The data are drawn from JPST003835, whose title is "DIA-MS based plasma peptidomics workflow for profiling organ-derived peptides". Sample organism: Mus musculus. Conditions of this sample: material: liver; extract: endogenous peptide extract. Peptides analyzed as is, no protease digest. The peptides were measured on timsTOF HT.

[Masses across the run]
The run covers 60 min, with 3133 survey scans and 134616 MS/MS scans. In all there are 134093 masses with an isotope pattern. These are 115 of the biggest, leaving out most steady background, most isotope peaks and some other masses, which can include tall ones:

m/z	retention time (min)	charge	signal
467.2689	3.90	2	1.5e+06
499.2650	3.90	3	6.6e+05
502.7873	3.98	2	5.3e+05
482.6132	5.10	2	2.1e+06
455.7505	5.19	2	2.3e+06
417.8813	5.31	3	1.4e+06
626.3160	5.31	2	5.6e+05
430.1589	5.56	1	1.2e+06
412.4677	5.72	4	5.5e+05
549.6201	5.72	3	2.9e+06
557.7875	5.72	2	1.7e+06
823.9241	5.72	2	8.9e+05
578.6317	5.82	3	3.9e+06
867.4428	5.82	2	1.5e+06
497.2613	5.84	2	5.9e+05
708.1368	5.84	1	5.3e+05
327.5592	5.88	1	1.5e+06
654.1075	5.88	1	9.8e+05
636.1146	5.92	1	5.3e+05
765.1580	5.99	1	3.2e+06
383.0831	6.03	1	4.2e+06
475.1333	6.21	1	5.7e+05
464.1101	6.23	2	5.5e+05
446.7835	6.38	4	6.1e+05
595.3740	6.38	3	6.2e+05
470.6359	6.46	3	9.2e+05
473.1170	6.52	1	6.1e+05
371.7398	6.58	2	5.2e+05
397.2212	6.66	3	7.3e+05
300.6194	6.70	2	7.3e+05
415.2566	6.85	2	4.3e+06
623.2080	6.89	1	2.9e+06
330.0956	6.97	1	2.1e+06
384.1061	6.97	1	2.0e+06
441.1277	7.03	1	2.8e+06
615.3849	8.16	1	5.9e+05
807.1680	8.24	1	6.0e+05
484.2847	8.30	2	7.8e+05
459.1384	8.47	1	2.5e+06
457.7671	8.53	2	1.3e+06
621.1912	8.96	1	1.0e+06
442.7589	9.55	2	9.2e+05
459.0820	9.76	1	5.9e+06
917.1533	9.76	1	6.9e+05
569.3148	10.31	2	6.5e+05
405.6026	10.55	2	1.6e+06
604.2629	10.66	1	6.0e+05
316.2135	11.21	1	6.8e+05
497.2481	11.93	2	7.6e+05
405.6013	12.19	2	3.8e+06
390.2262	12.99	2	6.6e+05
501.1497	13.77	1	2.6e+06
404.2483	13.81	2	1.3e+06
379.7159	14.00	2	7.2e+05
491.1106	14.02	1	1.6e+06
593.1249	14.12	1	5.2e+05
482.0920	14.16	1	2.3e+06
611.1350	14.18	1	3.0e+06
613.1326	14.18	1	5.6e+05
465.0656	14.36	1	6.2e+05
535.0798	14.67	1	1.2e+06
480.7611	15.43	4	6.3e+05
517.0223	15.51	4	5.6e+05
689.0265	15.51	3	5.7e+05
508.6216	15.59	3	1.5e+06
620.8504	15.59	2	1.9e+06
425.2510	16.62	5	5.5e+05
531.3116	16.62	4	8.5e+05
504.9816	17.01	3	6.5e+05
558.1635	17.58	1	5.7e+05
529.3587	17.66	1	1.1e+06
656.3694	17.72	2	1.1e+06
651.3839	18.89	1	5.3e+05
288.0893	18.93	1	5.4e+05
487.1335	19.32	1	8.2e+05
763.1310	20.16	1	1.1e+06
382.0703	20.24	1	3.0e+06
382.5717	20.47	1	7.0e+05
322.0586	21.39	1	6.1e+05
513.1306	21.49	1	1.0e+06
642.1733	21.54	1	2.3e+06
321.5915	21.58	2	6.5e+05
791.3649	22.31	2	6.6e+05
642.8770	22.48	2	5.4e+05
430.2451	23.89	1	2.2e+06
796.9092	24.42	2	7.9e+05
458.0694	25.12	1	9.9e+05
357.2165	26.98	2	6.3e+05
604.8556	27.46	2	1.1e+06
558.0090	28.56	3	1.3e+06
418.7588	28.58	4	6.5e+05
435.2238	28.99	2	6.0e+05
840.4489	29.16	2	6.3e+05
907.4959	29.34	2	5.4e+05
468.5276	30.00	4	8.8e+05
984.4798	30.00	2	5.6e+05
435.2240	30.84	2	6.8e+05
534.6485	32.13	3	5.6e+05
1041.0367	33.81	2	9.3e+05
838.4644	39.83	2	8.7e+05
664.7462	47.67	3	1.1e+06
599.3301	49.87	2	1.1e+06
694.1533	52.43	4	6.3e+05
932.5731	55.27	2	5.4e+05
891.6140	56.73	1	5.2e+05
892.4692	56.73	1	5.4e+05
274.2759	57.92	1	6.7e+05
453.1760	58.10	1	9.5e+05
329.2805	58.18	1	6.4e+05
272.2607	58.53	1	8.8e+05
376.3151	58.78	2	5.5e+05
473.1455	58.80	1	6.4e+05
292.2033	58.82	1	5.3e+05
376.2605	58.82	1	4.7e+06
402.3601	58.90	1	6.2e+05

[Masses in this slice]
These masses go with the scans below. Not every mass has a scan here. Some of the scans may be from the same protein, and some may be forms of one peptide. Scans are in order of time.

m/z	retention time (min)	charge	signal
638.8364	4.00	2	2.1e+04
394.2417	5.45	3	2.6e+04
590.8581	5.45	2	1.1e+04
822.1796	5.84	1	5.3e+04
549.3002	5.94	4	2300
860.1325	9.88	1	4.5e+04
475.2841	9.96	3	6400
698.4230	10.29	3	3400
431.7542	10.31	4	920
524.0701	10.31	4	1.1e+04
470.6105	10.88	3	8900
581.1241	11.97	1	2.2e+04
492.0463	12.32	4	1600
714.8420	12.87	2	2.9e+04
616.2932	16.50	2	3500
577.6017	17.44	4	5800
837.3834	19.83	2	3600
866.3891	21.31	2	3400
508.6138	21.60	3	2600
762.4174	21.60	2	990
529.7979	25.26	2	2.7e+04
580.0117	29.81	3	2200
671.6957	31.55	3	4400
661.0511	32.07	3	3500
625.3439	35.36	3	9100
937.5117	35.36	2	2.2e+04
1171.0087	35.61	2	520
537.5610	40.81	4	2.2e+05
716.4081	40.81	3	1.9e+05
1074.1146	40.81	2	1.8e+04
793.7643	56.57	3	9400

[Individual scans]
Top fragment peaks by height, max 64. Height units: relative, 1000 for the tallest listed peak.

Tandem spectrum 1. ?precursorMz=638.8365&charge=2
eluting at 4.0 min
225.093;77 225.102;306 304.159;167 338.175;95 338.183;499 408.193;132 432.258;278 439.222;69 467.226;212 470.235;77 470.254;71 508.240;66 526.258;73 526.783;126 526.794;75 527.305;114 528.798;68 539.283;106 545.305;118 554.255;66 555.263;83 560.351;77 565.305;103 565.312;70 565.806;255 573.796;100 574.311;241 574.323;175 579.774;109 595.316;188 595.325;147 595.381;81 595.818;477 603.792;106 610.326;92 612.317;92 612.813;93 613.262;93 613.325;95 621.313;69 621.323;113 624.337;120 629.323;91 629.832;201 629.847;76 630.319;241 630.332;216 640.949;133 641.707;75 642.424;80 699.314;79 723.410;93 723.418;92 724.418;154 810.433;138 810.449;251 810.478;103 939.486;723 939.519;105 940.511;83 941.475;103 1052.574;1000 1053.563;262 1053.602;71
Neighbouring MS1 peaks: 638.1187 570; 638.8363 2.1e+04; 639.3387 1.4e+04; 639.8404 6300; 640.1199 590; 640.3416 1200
Candidates, best first:
  SHLESYKKRE (near certain)
Protein: Cytochrome c oxidase subunit 8A, mitochondrial (Cox8a, Q64445)
Interpreted peaks: b2 = 225.102 | y2 = 304.159 | b3 = 338.183 | y3 = 432.258 | b4 = 467.226 | y7++ = 470.254 | int(ESYK) = 508.240 | y8++ = 526.794 | b5 = 554.255 | y4 = 560.351 | b9++ = 565.312 | y9++ = 595.316 | precursor-H2O++ = 629.832 | precursor-NH3++ = 630.319 | precursor-H2O++ isotope = 630.332 | b6-H2O = 699.314 | y5 = 723.418 | y6 = 810.449 | y7 = 939.486 | y8 = 1052.574

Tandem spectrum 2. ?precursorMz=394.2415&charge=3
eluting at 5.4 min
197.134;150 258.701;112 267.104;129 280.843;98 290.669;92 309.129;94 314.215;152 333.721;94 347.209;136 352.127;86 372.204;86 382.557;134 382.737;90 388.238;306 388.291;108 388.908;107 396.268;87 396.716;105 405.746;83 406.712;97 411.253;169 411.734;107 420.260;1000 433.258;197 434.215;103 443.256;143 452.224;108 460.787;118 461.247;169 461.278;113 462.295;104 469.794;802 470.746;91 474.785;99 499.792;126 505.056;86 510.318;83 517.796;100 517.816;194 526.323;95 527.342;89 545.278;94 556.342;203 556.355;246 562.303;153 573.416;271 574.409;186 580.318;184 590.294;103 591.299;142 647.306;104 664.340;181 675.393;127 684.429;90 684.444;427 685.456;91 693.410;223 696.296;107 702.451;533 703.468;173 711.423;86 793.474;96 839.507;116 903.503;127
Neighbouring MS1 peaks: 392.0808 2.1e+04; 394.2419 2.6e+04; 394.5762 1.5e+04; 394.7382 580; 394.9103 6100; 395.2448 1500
Candidates, best first:
  EIVHEGKKIK (near certain)
Protein: Fatty acid-binding protein, liver (Fabp1, P12710)
Interpreted peaks: y4++ = 258.701 | precursor-H2O+++ = 388.238 | y3 = 388.291 | y7-H2O++ = 411.253 | y7++ = 420.260 | int(HEGK) = 452.224 | y8-H2O++ = 460.787 | b4-H2O = 461.247 | y8-NH3++ = 461.278 | y8++ = 469.794 | b9++ = 517.796 | y9-NH3++ = 517.816 | y5 = 573.416 | b5-H2O = 590.294 | b6-H2O = 647.306 | y6-H2O = 684.444 | y6 = 702.451 | y7 = 839.507 | b8-H2O = 903.503

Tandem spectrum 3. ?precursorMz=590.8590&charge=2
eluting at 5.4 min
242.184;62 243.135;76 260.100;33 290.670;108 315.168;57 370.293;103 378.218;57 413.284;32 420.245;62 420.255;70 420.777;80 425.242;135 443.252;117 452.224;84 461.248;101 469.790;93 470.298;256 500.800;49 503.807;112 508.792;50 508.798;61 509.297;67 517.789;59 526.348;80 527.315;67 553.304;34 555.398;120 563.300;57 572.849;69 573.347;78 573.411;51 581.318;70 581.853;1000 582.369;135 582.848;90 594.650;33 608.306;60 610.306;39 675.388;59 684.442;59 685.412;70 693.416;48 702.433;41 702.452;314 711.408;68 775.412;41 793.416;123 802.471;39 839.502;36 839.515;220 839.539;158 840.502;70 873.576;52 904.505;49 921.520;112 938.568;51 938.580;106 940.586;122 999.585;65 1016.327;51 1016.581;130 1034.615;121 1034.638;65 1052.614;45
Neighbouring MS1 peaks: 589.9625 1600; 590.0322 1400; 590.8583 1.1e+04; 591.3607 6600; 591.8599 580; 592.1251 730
Same neutral mass as scan 2, at another charge and at about the same time. Recurring here: scan 2's y5, y6, y7, y7++ and y8++.
Candidates, best first:
  EIVHEGKKIK (near certain)
Protein: Fatty acid-binding protein, liver (Fabp1, P12710)
Interpreted peaks: b2 = 243.135 | int(EGK) = 315.168 | y7++ = 420.255 | int(HEGK) = 452.224 | b4-H2O = 461.248 | y8++ = 469.790 | b9-H2O++ = 508.798 | b9-NH3++ = 509.297 | y5 = 573.411 | precursor-H2O++ = 581.853 | b5 = 608.306 | y6-H2O = 684.442 | y6 = 702.452 | b7-H2O = 775.412 | b7 = 793.416 | y7 = 839.515 | b8 = 921.520 | y8 = 938.580 | b9-H2O = 1016.581 | b9 = 1034.615 | y9-NH3 = 1034.638

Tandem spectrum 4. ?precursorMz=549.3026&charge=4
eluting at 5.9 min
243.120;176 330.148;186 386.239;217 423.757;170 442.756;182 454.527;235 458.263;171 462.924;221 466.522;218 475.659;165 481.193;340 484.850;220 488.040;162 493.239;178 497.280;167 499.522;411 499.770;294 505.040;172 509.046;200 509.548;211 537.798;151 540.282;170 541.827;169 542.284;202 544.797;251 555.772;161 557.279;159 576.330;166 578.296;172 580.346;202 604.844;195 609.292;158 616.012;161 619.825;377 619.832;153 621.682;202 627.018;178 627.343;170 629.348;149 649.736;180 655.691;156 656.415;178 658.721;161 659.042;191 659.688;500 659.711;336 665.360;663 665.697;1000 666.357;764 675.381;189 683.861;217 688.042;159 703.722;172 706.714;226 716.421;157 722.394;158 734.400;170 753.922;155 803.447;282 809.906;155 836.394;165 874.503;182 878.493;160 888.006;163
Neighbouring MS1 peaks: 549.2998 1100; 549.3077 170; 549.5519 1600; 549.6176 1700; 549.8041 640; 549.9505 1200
Candidates, best first:
  SIKEKEIQKSQSAKKPYSD (very likely)
Protein: Glucosamine-6-phosphate deaminase 1 (Gnpda1, O88958)
Interpreted peaks: b4 = 458.263 | b12+++ = 462.924 | y4 = 481.193 | precursor-H2O++++ = 544.797 | y10++ = 555.772 | y5 = 609.292 | y11++ = 619.825 | y17+++ = 665.360 | y17+++ isotope = 665.697 | y12++ = 683.861

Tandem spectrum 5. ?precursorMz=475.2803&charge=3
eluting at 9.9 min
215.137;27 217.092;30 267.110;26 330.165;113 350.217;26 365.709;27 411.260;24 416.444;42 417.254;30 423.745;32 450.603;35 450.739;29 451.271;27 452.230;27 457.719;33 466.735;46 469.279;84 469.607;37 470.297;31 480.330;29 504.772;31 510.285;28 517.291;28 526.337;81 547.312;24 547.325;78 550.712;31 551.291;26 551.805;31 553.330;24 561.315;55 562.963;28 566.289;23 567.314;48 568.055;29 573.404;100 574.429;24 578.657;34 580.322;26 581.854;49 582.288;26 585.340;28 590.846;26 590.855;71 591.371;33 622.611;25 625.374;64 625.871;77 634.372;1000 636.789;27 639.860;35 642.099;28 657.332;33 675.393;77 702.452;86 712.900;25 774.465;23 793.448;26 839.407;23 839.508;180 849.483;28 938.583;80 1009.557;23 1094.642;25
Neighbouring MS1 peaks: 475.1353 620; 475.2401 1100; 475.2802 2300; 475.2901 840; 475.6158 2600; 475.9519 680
Relative to scan 3, the neutral mass is about 243.12 Da heavier. The peaks in common include scan 3's y5, y6, y7 and y8.
Candidates, best first:
  GVSEIVHEGKKIK (near certain)
Protein: Fatty acid-binding protein, liver (Fabp1, P12710)
Interpreted peaks: int(HE) = 267.110 | int(SEI) = 330.165 | int(IVH) = 350.217 | y7-H2O++ = 411.260 | precursor-H2O+++ = 469.279 | precursor-NH3+++ = 469.607 | y9++ = 526.337 | b6-H2O = 567.314 | y5 = 573.404 | y10-H2O++ = 581.854 | y10++ = 590.855 | y11-H2O++ = 625.374 | y11-H2O++ isotope = 625.871 | y11++ = 634.372 | y12-NH3++ = 675.393 | y6 = 702.452 | y7 = 839.508 | y8 = 938.583

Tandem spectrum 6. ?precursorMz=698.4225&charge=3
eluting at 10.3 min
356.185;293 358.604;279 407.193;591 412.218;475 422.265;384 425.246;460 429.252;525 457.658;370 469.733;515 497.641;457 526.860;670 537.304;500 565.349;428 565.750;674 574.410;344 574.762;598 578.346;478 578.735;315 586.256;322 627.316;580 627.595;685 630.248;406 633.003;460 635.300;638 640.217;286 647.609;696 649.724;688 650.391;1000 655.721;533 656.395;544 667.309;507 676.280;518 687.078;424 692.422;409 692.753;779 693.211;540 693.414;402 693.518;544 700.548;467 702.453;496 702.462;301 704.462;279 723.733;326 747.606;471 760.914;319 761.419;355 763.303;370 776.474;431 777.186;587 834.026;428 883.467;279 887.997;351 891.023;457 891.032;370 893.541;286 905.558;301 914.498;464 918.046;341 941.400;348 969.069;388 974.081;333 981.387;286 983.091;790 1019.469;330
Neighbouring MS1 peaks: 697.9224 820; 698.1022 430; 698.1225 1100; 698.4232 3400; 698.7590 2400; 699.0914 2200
Candidates, best first:
  KGKDIKGVSEIVHEGKKIK (very likely)
Protein: Fatty acid-binding protein, liver (Fabp1, P12710)
Interpreted peaks: b4-NH3 = 412.218 | b4 = 429.252 | b11++ = 578.346 | precursor-H2O+++ = 692.422 | precursor-NH3+++ = 692.753 | y6 = 702.453 | y14++ = 776.474 | b18++ = 974.081 | y18++ = 983.091

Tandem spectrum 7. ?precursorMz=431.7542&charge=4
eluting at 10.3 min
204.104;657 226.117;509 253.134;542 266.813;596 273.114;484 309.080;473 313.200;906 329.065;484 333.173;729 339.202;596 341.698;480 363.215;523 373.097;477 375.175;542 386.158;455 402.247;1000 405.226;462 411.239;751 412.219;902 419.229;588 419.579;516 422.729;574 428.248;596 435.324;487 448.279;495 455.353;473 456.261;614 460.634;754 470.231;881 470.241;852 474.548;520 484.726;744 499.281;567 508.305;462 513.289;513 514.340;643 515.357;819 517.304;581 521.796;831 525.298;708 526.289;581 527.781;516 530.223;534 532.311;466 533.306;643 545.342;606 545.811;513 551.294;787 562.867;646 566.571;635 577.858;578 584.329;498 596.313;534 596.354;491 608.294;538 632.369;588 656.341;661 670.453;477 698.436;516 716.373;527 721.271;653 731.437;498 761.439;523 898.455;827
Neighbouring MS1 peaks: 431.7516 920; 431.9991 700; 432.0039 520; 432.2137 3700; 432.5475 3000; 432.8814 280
Candidates, best first:
  KGKDIKGVSEIVHEGK (very likely)
Protein: Fatty acid-binding protein, liver (Fabp1, P12710)
Interpreted peaks: y3 = 333.173 | y6++ = 341.698 | b4-H2O = 411.239 | b4-NH3 = 412.219 | b9-H2O++ = 448.279 | y4 = 470.231 | b10-NH3++ = 513.289 | b10++ = 521.796 | b5-NH3 = 525.298 | y10++ = 527.781 | y5-H2O = 551.294 | y8 = 898.455

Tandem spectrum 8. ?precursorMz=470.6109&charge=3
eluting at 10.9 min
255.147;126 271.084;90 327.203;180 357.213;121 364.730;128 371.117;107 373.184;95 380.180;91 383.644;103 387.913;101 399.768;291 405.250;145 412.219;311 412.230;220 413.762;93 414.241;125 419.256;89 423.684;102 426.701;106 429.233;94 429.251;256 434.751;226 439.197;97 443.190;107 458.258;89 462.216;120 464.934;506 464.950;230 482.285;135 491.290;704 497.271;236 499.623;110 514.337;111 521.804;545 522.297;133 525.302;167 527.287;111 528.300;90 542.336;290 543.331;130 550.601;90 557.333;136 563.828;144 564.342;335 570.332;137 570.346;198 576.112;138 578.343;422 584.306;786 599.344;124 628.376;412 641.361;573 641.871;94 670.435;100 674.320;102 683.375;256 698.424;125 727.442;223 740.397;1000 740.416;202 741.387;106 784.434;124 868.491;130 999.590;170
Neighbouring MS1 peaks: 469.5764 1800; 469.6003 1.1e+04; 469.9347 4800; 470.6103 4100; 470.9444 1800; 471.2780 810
Compared with scan 6, the neutral mass is about 683.43 Da lighter. The peaks in common include scan 6's b4 and b11++. Shifted by that mass, divided by the ion's charge: that scan's y14++ to 434.751 (y8++ here), y18++ to 641.361 (y12++ here).
Candidates, best first:
  KGKDIKGVSEIVH (near certain)
Protein: Fatty acid-binding protein, liver (Fabp1, P12710)
Interpreted peaks: y2 = 255.147 | b6-NH3++ = 327.203 | int(KDI) = 357.213 | b8-NH3++ = 405.250 | b4-NH3 = 412.219 | b8++ = 413.762 | int(VSEI) = 429.233 | b4 = 429.251 | y8++ = 434.751 | precursor-NH3+++ = 464.934 | y9-H2O++ = 482.285 | y9++ = 491.290 | y4 = 497.271 | a5 = 514.337 | b10++ = 521.804 | b5-NH3 = 525.302 | b5 = 542.336 | b11++ = 578.343 | y5 = 584.306 | y12++ = 641.361 | b6 = 670.435 | y6 = 683.375 | b7 = 727.442 | y7 = 740.397 | y8 = 868.491

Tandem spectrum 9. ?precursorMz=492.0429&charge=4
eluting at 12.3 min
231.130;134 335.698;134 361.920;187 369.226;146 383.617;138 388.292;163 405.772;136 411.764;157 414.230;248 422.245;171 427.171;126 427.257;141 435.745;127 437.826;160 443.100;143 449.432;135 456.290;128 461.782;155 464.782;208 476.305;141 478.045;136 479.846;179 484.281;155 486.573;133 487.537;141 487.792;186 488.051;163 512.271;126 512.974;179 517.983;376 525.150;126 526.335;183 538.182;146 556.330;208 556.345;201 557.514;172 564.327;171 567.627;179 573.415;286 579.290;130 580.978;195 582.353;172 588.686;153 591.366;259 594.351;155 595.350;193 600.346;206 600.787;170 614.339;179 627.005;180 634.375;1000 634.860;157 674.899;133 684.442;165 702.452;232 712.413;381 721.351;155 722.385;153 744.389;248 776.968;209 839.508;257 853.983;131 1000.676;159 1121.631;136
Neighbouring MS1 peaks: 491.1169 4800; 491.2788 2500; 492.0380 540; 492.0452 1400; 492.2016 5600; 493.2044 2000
Relative to scan 5, the neutral mass is about 541.32 Da heavier. Shared peaks include scan 5's y5, y6, y7, y9++ and y11++.
Candidates, best first:
  GKDIKGVSEIVHEGKKIK (very likely)
Protein: Fatty acid-binding protein, liver (Fabp1, P12710)
Interpreted peaks: y3 = 388.292 | b4 = 414.230 | precursor-H2O++++ = 487.537 | precursor-NH3++++ = 487.792 | y14+++ = 517.983 | y9++ = 526.335 | y5 = 573.415 | y10-NH3++ = 582.353 | y11++ = 634.375 | y12-H2O++ = 674.899 | y6-H2O = 684.442 | y6 = 702.452 | y13++ = 712.413 | y7 = 839.508

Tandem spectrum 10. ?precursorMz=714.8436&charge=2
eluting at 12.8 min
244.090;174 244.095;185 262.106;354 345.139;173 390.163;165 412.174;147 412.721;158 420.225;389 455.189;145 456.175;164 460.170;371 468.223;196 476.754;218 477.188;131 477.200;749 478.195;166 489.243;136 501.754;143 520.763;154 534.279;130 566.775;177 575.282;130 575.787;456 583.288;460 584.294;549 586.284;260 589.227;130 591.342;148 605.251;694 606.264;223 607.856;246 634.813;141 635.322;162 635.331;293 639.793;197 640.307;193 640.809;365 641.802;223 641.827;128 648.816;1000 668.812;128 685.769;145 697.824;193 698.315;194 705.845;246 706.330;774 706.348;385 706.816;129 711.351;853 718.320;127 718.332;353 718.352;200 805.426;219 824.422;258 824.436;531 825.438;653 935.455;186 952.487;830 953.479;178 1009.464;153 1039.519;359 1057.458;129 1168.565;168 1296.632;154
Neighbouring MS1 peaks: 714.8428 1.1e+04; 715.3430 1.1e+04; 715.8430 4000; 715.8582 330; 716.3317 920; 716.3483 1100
Candidates, best first:
  FSGKYQLQSQEN (near certain)
Protein: Fatty acid-binding protein, liver (Fabp1, P12710)
Interpreted peaks: y2-H2O = 244.095 | y2 = 262.106 | int(SQE) = 345.139 | y3 = 390.163 | b7++ = 412.721 | b4 = 420.225 | y4-NH3 = 460.170 | b8++ = 476.754 | y4 = 477.200 | b10-H2O++ = 575.282 | b10-NH3++ = 575.787 | b5 = 583.288 | b10++ = 584.294 | y5 = 605.251 | b11-NH3++ = 640.307 | b11++ = 648.816 | precursor-H2O++ = 705.845 | precursor-NH3++ = 706.330 | precursor-H2O++ isotope = 706.348 | b6 = 711.351 | y6 = 718.332 | b7 = 824.436 | b8-NH3 = 935.455 | b8 = 952.487 | y8 = 1009.464 | b9 = 1039.519 | b11 = 1296.632

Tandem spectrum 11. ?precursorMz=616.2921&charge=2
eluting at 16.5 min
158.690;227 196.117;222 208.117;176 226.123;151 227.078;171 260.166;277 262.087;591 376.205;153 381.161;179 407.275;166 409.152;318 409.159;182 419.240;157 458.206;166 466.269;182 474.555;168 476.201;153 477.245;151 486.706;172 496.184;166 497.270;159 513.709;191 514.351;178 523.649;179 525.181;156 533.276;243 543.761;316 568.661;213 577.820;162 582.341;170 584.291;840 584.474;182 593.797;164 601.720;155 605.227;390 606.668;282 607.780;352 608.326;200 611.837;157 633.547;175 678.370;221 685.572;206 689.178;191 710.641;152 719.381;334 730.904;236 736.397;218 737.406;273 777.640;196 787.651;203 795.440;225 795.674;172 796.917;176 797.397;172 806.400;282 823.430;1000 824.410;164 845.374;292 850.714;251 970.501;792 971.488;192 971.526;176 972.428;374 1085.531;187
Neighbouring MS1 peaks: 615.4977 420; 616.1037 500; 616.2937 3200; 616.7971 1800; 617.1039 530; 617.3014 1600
Candidates, best first:
  M[+15.9949]NFSGKYQLQ (very likely)
Protein: Fatty acid-binding protein, liver (Fabp1, P12710)
Interpreted peaks: b2 = 262.087 | a3 = 381.161 | b3 = 409.152 | y8-NH3++ = 477.245 | b4 = 496.184 | precursor-CH4SO++ = 584.291 | precursor-NH3++ = 607.780 | y6-NH3 = 719.381 | y6 = 736.397 | y7-NH3 = 806.400 | y7 = 823.430 | y8 = 970.501 | b8 = 972.428

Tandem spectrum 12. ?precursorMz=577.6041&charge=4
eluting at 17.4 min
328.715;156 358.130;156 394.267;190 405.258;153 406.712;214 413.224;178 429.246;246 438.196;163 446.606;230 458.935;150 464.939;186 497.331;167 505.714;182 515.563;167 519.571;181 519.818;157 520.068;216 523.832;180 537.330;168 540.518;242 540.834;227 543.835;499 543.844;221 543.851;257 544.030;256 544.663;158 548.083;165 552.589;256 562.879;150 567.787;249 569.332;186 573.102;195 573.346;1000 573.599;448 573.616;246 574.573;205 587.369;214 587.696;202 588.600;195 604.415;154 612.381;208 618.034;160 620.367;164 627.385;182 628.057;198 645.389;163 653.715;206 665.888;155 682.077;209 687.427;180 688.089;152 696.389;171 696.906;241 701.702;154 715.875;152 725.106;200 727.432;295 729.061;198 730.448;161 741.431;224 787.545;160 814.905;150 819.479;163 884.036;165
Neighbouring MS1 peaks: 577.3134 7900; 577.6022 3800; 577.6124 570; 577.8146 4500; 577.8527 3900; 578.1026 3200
Candidates, best first:
  KGKDIKGVSEIVHEGKKIKLT (very likely)
Protein: Fatty acid-binding protein, liver (Fabp1, P12710)
Interpreted peaks: y7++ = 394.267 | b4 = 429.246 | b16+++ = 569.332 | precursor-H2O++++ = 573.102 | precursor-NH3++++ = 573.346 | precursor-NH3++++ isotope = 573.599 | b13++ = 696.389 | b7 = 727.432 | y13++ = 741.431 | y7 = 787.545 | y15++ = 819.479

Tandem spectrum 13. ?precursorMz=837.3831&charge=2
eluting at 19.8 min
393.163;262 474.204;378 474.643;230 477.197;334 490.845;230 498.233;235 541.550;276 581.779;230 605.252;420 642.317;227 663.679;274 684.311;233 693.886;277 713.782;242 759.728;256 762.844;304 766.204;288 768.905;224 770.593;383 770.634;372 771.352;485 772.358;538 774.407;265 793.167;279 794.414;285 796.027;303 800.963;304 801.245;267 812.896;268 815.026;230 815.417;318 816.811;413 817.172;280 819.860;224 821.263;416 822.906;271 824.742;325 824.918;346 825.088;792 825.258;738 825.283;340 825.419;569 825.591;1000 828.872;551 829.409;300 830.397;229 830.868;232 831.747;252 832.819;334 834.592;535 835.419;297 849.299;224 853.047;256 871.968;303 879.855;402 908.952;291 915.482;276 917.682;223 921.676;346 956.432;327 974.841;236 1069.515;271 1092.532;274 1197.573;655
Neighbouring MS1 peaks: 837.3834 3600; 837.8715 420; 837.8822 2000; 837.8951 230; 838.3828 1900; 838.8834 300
Compared with scan 10, this peptide measures about 245.08 Da heavier. The peaks in common include scan 10's y4 and y5. Shifted by that mass, divided by the ion's charge: scan 10's b6 to 956.432 (b8 here), b7 to 1069.515 (b9 here), b8 to 1197.573 (b10 here), b11++ to 771.352 (b13++ here).
Candidates, best first:
  MNFSGKYQLQSQEN (very likely)
Protein: Fatty acid-binding protein, liver (Fabp1, P12710)
Interpreted peaks: b3 = 393.163 | y4 = 477.197 | y5 = 605.252 | b13-NH3++ = 762.844 | b13++ = 771.352 | precursor-NH3++ = 828.872 | b8 = 956.432 | b9 = 1069.515 | b10 = 1197.573

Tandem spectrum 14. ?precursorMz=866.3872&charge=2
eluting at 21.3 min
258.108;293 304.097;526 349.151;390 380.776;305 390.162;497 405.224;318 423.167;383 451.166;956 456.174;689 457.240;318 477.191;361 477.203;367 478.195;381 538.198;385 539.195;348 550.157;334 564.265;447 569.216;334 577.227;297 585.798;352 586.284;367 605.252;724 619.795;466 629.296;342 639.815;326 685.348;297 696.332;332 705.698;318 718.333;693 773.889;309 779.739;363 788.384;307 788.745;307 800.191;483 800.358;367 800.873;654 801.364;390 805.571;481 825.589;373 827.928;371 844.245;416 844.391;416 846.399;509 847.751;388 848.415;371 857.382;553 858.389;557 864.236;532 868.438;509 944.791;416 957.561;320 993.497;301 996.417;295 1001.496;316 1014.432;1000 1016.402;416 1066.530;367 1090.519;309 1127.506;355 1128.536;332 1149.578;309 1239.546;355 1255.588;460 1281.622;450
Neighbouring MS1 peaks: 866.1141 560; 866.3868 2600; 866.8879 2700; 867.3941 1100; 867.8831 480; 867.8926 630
Relative to scan 13, this peptide measures about 58.01 Da heavier. The peaks in common include scan 13's y4 and y5. Moved by the same mass, divided by the ion's charge: that scan's b3 to 451.166, b8 to 1014.432, b9 to 1127.506, b10 to 1255.588, b13++ to 800.358.
Candidates, best first:
  [+42.0106]-M[+15.9949]NFSGKYQLQSQEN (near certain)
Protein: Fatty acid-binding protein, liver (Fabp1, P12710)
Interpreted peaks: b2 = 304.097 | int(NFS) = 349.151 | y3 = 390.162 | a3 = 423.167 | b3 = 451.166 | int(QLQS) = 457.240 | y4 = 477.191 | b4 = 538.198 | b9++ = 564.265 | y5 = 605.252 | y6 = 718.333 | b13++ = 800.358 | y7 = 846.399 | precursor-H2O++ = 857.382 | b8-H2O = 996.417 | b8 = 1014.432 | b9 = 1127.506 | b10 = 1255.588 | y11 = 1281.622

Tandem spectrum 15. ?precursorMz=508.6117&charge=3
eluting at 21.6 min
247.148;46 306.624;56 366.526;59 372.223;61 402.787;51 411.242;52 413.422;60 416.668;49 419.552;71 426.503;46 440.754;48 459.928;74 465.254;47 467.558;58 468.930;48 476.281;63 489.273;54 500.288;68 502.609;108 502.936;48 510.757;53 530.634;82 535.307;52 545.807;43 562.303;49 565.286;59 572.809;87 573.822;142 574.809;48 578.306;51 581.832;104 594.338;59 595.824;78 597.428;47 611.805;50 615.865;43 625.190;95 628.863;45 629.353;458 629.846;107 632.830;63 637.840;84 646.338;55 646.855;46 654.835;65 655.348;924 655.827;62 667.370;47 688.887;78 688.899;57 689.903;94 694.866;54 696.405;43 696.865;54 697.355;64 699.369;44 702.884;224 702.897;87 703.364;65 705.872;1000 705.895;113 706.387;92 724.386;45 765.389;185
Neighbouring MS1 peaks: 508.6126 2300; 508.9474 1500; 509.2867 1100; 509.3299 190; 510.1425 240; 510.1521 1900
Candidates, best first:
  ITYGPKVVRNEFT (near certain)
Protein: Fatty acid-binding protein, liver (Fabp1, P12710)
Interpreted peaks: precursor-H2O+++ = 502.609 | precursor-NH3+++ = 502.936 | y10++ = 573.822 | b11++ = 629.353 | y11-H2O++ = 646.338 | y11++ = 655.348 | y12-H2O++ = 696.865 | y12-NH3++ = 697.355 | b12++ = 702.884 | y12++ = 705.872 | y6 = 765.389

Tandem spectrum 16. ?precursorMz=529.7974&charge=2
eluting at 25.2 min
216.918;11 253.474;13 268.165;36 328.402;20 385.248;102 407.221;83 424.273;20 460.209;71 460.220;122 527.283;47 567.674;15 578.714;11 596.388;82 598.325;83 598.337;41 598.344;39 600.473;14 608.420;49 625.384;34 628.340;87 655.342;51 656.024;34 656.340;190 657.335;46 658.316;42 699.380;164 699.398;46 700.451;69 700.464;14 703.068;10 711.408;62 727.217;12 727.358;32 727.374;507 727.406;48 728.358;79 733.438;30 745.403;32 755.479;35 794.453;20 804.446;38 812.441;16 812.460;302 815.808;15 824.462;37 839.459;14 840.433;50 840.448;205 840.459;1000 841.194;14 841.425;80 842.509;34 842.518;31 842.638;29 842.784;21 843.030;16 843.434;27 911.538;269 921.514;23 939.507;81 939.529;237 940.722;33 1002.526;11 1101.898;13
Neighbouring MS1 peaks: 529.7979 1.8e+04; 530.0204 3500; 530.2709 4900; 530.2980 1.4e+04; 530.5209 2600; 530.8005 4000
Candidates, best first:
  [+42.0106]-SSSRPVALVT (near certain)
Protein: Carbonyl reductase [NADPH] 1 (Cbr1, P48758)
Interpreted peaks: int(PVA) = 268.165 | y4-H2O = 385.248 | b4 = 460.220 | a6 = 628.340 | b6 = 656.340 | a7 = 699.380 | b7 = 727.374 | y7 = 755.479 | a8 = 812.460 | b8 = 840.459 | y8 = 842.509 | y9-H2O = 911.538 | b9-H2O = 921.514 | b9 = 939.529

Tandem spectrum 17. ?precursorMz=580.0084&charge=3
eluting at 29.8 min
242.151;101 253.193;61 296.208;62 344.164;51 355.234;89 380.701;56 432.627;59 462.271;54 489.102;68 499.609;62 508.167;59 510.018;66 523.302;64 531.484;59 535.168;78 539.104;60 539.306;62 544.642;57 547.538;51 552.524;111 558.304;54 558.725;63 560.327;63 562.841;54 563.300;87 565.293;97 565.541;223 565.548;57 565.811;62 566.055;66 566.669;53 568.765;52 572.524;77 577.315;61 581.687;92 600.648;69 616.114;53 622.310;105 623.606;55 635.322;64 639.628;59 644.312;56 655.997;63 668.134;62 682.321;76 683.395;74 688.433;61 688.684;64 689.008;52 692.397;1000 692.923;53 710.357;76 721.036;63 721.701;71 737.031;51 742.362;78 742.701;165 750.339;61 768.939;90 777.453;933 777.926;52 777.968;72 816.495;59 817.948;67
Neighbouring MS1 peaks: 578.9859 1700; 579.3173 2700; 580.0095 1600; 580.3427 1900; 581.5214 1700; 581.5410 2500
Candidates, best first:
  AIGLPEDLIQKGKDIK (very likely)
Protein: Fatty acid-binding protein, liver (Fabp1, P12710)
Interpreted peaks: b3 = 242.151 | b4 = 355.234 | y12-H2O++ = 683.395 | y6 = 688.433 | y12++ = 692.397 | y14-NH3++ = 768.939 | y14++ = 777.453 | y7 = 816.495

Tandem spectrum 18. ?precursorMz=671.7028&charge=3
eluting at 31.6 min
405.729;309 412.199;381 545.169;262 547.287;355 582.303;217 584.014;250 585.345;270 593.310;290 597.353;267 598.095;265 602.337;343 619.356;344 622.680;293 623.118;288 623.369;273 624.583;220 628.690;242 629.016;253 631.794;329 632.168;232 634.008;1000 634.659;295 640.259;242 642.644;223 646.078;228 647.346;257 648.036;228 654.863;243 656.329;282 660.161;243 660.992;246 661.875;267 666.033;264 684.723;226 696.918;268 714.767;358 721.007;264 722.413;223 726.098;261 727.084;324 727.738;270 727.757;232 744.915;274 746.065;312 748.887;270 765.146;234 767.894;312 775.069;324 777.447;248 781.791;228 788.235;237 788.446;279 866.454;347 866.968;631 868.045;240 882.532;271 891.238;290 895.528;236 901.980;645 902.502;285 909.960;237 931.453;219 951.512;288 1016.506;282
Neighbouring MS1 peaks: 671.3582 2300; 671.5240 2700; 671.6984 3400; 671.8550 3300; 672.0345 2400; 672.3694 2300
Candidates, best first:
  LPAGWVLSHLESYKKRE (very likely)
Protein: Cytochrome c oxidase subunit 8A, mitochondrial (Cox8a, Q64445)
Interpreted peaks: y6++ = 405.729 | b11++ = 602.337 | y16+++ = 634.008 | precursor-NH3+++ = 666.033 | y12++ = 744.915 | y14++ = 866.454 | y15++ = 901.980

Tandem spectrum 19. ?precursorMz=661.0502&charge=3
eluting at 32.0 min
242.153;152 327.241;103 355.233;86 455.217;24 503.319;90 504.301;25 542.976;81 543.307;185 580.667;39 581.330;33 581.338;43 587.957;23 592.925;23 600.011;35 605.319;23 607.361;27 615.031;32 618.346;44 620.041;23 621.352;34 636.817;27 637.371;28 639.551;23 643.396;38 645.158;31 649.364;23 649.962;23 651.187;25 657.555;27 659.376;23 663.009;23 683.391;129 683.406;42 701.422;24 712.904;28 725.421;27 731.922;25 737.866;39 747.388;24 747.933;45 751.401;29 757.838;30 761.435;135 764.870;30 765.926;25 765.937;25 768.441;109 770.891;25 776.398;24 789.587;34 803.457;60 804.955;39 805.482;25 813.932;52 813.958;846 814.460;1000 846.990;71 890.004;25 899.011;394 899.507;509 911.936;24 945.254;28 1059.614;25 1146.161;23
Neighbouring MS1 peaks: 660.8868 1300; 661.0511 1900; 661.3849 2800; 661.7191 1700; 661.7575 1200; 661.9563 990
Relative to scan 17, the neutral mass is about 243.13 Da heavier. The peaks in common include scan 17's b3 and b4. Shifted by that mass, divided by the ion's charge: scan 17's y7 to 1059.614 (y10 here), y12++ to 813.958 (y15++ here), y14++ to 899.011 (y17++ here).
Candidates, best first:
  AIGLPEDLIQKGKDIKGVS (near certain)
Protein: Fatty acid-binding protein, liver (Fabp1, P12710)
Interpreted peaks: b3 = 242.153 | a4 = 327.241 | b4 = 355.233 | int(LPED) = 455.217 | y5 = 503.319 | y16+++ = 580.667 | b6 = 581.330 | y6 = 618.346 | y18+++ = 637.371 | y12++ = 643.396 | y8 = 803.457 | y15-H2O++ = 804.955 | y15++ = 813.958 | y15++ isotope = 814.460 | y17-H2O++ = 890.004 | y17++ = 899.011 | y17++ isotope = 899.507 | y10 = 1059.614

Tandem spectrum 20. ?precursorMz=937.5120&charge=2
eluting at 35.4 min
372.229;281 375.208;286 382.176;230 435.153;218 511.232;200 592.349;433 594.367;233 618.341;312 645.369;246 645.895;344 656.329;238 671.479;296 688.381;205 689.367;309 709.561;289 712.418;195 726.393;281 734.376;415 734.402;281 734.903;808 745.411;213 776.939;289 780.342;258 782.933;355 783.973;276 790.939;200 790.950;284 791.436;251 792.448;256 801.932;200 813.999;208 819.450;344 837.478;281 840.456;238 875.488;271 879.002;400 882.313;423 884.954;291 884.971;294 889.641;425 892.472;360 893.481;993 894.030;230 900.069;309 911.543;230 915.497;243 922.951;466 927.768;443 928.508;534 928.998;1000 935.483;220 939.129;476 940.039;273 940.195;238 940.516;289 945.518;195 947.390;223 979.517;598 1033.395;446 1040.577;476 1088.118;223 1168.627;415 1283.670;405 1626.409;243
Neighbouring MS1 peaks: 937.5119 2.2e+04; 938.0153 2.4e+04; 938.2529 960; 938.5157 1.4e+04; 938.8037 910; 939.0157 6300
Candidates, best first:
  [+42.0106]-SSSRPVALVTGANKGIGFA (near certain)
Protein: Carbonyl reductase [NADPH] 1 (Cbr1, P48758)
Interpreted peaks: y6 = 592.349 | b6 = 656.329 | y7-NH3 = 689.367 | b15++ = 734.402 | y16-H2O++ = 776.939 | b16++ = 790.939 | b16++ isotope = 791.436 | b17++ = 819.450 | b8 = 840.456 | precursor-H2O++ = 928.508 | precursor-NH3++ = 928.998 | y10 = 935.483 | b10 = 1040.577 | b12 = 1168.627

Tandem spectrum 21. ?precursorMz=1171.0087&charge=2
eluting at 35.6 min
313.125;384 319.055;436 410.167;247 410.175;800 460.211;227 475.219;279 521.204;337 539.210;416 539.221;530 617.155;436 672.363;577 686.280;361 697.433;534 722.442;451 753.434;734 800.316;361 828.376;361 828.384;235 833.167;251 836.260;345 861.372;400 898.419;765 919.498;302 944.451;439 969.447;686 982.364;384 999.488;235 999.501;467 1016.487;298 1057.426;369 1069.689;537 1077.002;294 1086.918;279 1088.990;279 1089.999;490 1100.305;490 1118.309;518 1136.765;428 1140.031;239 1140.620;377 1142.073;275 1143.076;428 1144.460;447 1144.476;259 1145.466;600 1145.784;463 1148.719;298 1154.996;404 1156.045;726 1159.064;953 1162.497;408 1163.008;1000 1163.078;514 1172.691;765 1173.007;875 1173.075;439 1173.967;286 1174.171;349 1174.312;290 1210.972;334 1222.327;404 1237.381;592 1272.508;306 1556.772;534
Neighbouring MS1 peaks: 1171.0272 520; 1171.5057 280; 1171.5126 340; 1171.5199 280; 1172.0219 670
Candidates, best first:
  MNFSGKYQLQSQENFEPFM[+15.9949] (very likely)
Protein: Fatty acid-binding protein, liver (Fabp1, P12710)
Interpreted peaks: y2 = 313.125 | y3 = 410.175 | y4-CH4SO = 475.219 | y4-H2O = 521.204 | y4 = 539.221 | y5 = 686.280 | y6 = 800.316 | b7 = 828.376 | y8 = 1057.426 | y9 = 1144.460 | y9 isotope = 1145.466 | precursor-NH3++ = 1162.497 | precursor-NH3++ isotope = 1163.008 | y10 = 1272.508

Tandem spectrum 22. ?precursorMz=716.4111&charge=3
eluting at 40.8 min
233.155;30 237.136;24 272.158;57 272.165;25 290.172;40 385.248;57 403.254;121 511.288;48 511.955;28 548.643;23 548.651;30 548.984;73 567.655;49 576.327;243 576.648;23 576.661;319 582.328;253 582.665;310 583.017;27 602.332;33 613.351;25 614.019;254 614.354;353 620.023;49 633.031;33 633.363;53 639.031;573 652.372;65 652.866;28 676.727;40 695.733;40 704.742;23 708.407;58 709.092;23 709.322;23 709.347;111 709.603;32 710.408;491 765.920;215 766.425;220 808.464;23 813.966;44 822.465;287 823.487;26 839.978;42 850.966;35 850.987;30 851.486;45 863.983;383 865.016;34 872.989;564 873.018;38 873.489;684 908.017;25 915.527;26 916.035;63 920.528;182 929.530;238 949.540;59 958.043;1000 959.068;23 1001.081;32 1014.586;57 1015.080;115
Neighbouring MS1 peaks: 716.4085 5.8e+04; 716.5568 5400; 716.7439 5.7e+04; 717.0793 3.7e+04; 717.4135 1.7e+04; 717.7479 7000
Candidates, best first:
  VHSKPAREQLGVLDITIGLT (very likely)
Protein: Cytochrome c oxidase subunit 8A, mitochondrial (Cox8a, Q64445)
Interpreted peaks: b2 = 237.136 | y3-H2O = 272.158 | y3 = 290.172 | y4-H2O = 385.248 | y4 = 403.254 | b11++ = 602.332 | b13++ = 708.407 | precursor-H2O+++ = 710.408 | b14++ = 765.920 | b14++ isotope = 766.425 | b15-NH3++ = 813.966 | b15++ = 822.465 | y16-NH3++ = 839.978 | b16-H2O++ = 863.983 | b16++ = 872.989 | b16++ isotope = 873.489 | b17-H2O++ = 920.528 | b17++ = 929.530 | b18-NH3++ = 949.540 | b18++ = 958.043 | b19++ = 1014.586 | b19++ isotope = 1015.080

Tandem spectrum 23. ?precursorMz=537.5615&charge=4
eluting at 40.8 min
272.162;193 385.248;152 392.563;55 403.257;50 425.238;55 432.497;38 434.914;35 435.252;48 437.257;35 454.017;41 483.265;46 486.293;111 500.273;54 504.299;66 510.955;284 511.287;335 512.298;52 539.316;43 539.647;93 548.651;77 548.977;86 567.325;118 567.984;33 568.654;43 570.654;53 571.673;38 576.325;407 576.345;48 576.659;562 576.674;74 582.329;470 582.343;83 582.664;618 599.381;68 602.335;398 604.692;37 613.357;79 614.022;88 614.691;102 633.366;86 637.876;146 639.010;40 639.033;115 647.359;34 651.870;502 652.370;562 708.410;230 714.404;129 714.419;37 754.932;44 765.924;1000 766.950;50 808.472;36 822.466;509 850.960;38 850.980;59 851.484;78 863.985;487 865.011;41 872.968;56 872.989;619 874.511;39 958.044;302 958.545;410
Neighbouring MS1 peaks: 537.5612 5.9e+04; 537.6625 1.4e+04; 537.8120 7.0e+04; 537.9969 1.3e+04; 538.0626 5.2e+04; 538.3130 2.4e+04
The same neutral mass as scan 22, in a different charge state and at about the same time. Shared peaks include that scan's b11++, b13++, b14++, b15++, b16++, b18++ and y4.
Candidates, best first:
  VHSKPAREQLGVLDITIGLT (very likely)
Protein: Cytochrome c oxidase subunit 8A, mitochondrial (Cox8a, Q64445)
Interpreted peaks: y3-H2O = 272.162 | y4-H2O = 385.248 | y4 = 403.257 | b12+++ = 434.914 | b12+++ isotope = 435.252 | y5-H2O = 486.293 | y5 = 504.299 | b14+++ = 510.955 | b14+++ isotope = 511.287 | b15+++ = 548.651 | b16+++ = 582.329 | b16+++ isotope = 582.664 | y6-H2O = 599.381 | b11++ = 602.335 | b18+++ = 639.033 | b12++ = 651.870 | b12++ isotope = 652.370 | b13++ = 708.410 | y7-H2O = 714.404 | b14++ = 765.924 | b15++ = 822.466 | b16-H2O++ = 863.985 | b16++ = 872.989 | b18++ = 958.044 | b18++ isotope = 958.545

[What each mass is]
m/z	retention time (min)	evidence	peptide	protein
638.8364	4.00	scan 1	SHLESYKKRE	Cox8a
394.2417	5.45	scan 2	EIVHEGKKIK	Fabp1
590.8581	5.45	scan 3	EIVHEGKKIK	Fabp1
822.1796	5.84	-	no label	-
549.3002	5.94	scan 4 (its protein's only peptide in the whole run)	SIKEKEIQKSQSAKKPYSD	Gnpda1 (rests on one peptide)
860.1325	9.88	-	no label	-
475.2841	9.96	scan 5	GVSEIVHEGKKIK	Fabp1
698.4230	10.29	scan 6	KGKDIKGVSEIVHEGKKIK	Fabp1
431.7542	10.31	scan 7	KGKDIKGVSEIVHEGK	Fabp1
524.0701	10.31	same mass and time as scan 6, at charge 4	KGKDIKGVSEIVHEGKKIK	Fabp1
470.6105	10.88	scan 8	KGKDIKGVSEIVH	Fabp1
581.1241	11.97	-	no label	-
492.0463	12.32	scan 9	GKDIKGVSEIVHEGKKIK	Fabp1
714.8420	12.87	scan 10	FSGKYQLQSQEN	Fabp1
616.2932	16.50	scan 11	M[+15.9949]NFSGKYQLQ	Fabp1
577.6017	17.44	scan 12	KGKDIKGVSEIVHEGKKIKLT	Fabp1
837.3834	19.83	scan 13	MNFSGKYQLQSQEN	Fabp1
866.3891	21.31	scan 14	[+42.0106]-M[+15.9949]NFSGKYQLQSQEN	Fabp1
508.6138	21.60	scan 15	ITYGPKVVRNEFT	Fabp1
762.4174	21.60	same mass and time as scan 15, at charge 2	ITYGPKVVRNEFT	Fabp1
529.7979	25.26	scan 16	[+42.0106]-SSSRPVALVT	Cbr1
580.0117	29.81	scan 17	AIGLPEDLIQKGKDIK	Fabp1
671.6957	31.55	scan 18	LPAGWVLSHLESYKKRE	Cox8a
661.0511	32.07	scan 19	AIGLPEDLIQKGKDIKGVS	Fabp1
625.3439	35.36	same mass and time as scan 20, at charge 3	[+42.0106]-SSSRPVALVTGANKGIGFA	Cbr1
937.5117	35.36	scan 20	[+42.0106]-SSSRPVALVTGANKGIGFA	Cbr1
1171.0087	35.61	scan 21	MNFSGKYQLQSQENFEPFM[+15.9949]	Fabp1
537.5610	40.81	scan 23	VHSKPAREQLGVLDITIGLT	Cox8a
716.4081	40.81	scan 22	VHSKPAREQLGVLDITIGLT	Cox8a
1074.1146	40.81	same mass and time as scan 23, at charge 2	VHSKPAREQLGVLDITIGLT	Cox8a
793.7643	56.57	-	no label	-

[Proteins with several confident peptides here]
- Scans 1, 18, 22 and 23: 3 peptides of Cytochrome c oxidase subunit 8A, mitochondrial (Cox8a, Q64445). These scans cover residues 26-45 and 53-69 of its 69 residues.
- Scans 2, 3, 5, 6, 7, 8, 9, 10, 11, 12, 13, 14, 15, 17, 19 and 21: 14 peptides of Fatty acid-binding protein, liver (Fabp1, P12710). These scans cover residues 1-19 and 21-64 of its 127 residues.
- Scans 16 and 20: 2 peptides of Carbonyl reductase [NADPH] 1 (Cbr1, P48758). These scans cover residues 2-20 of its 277 residues.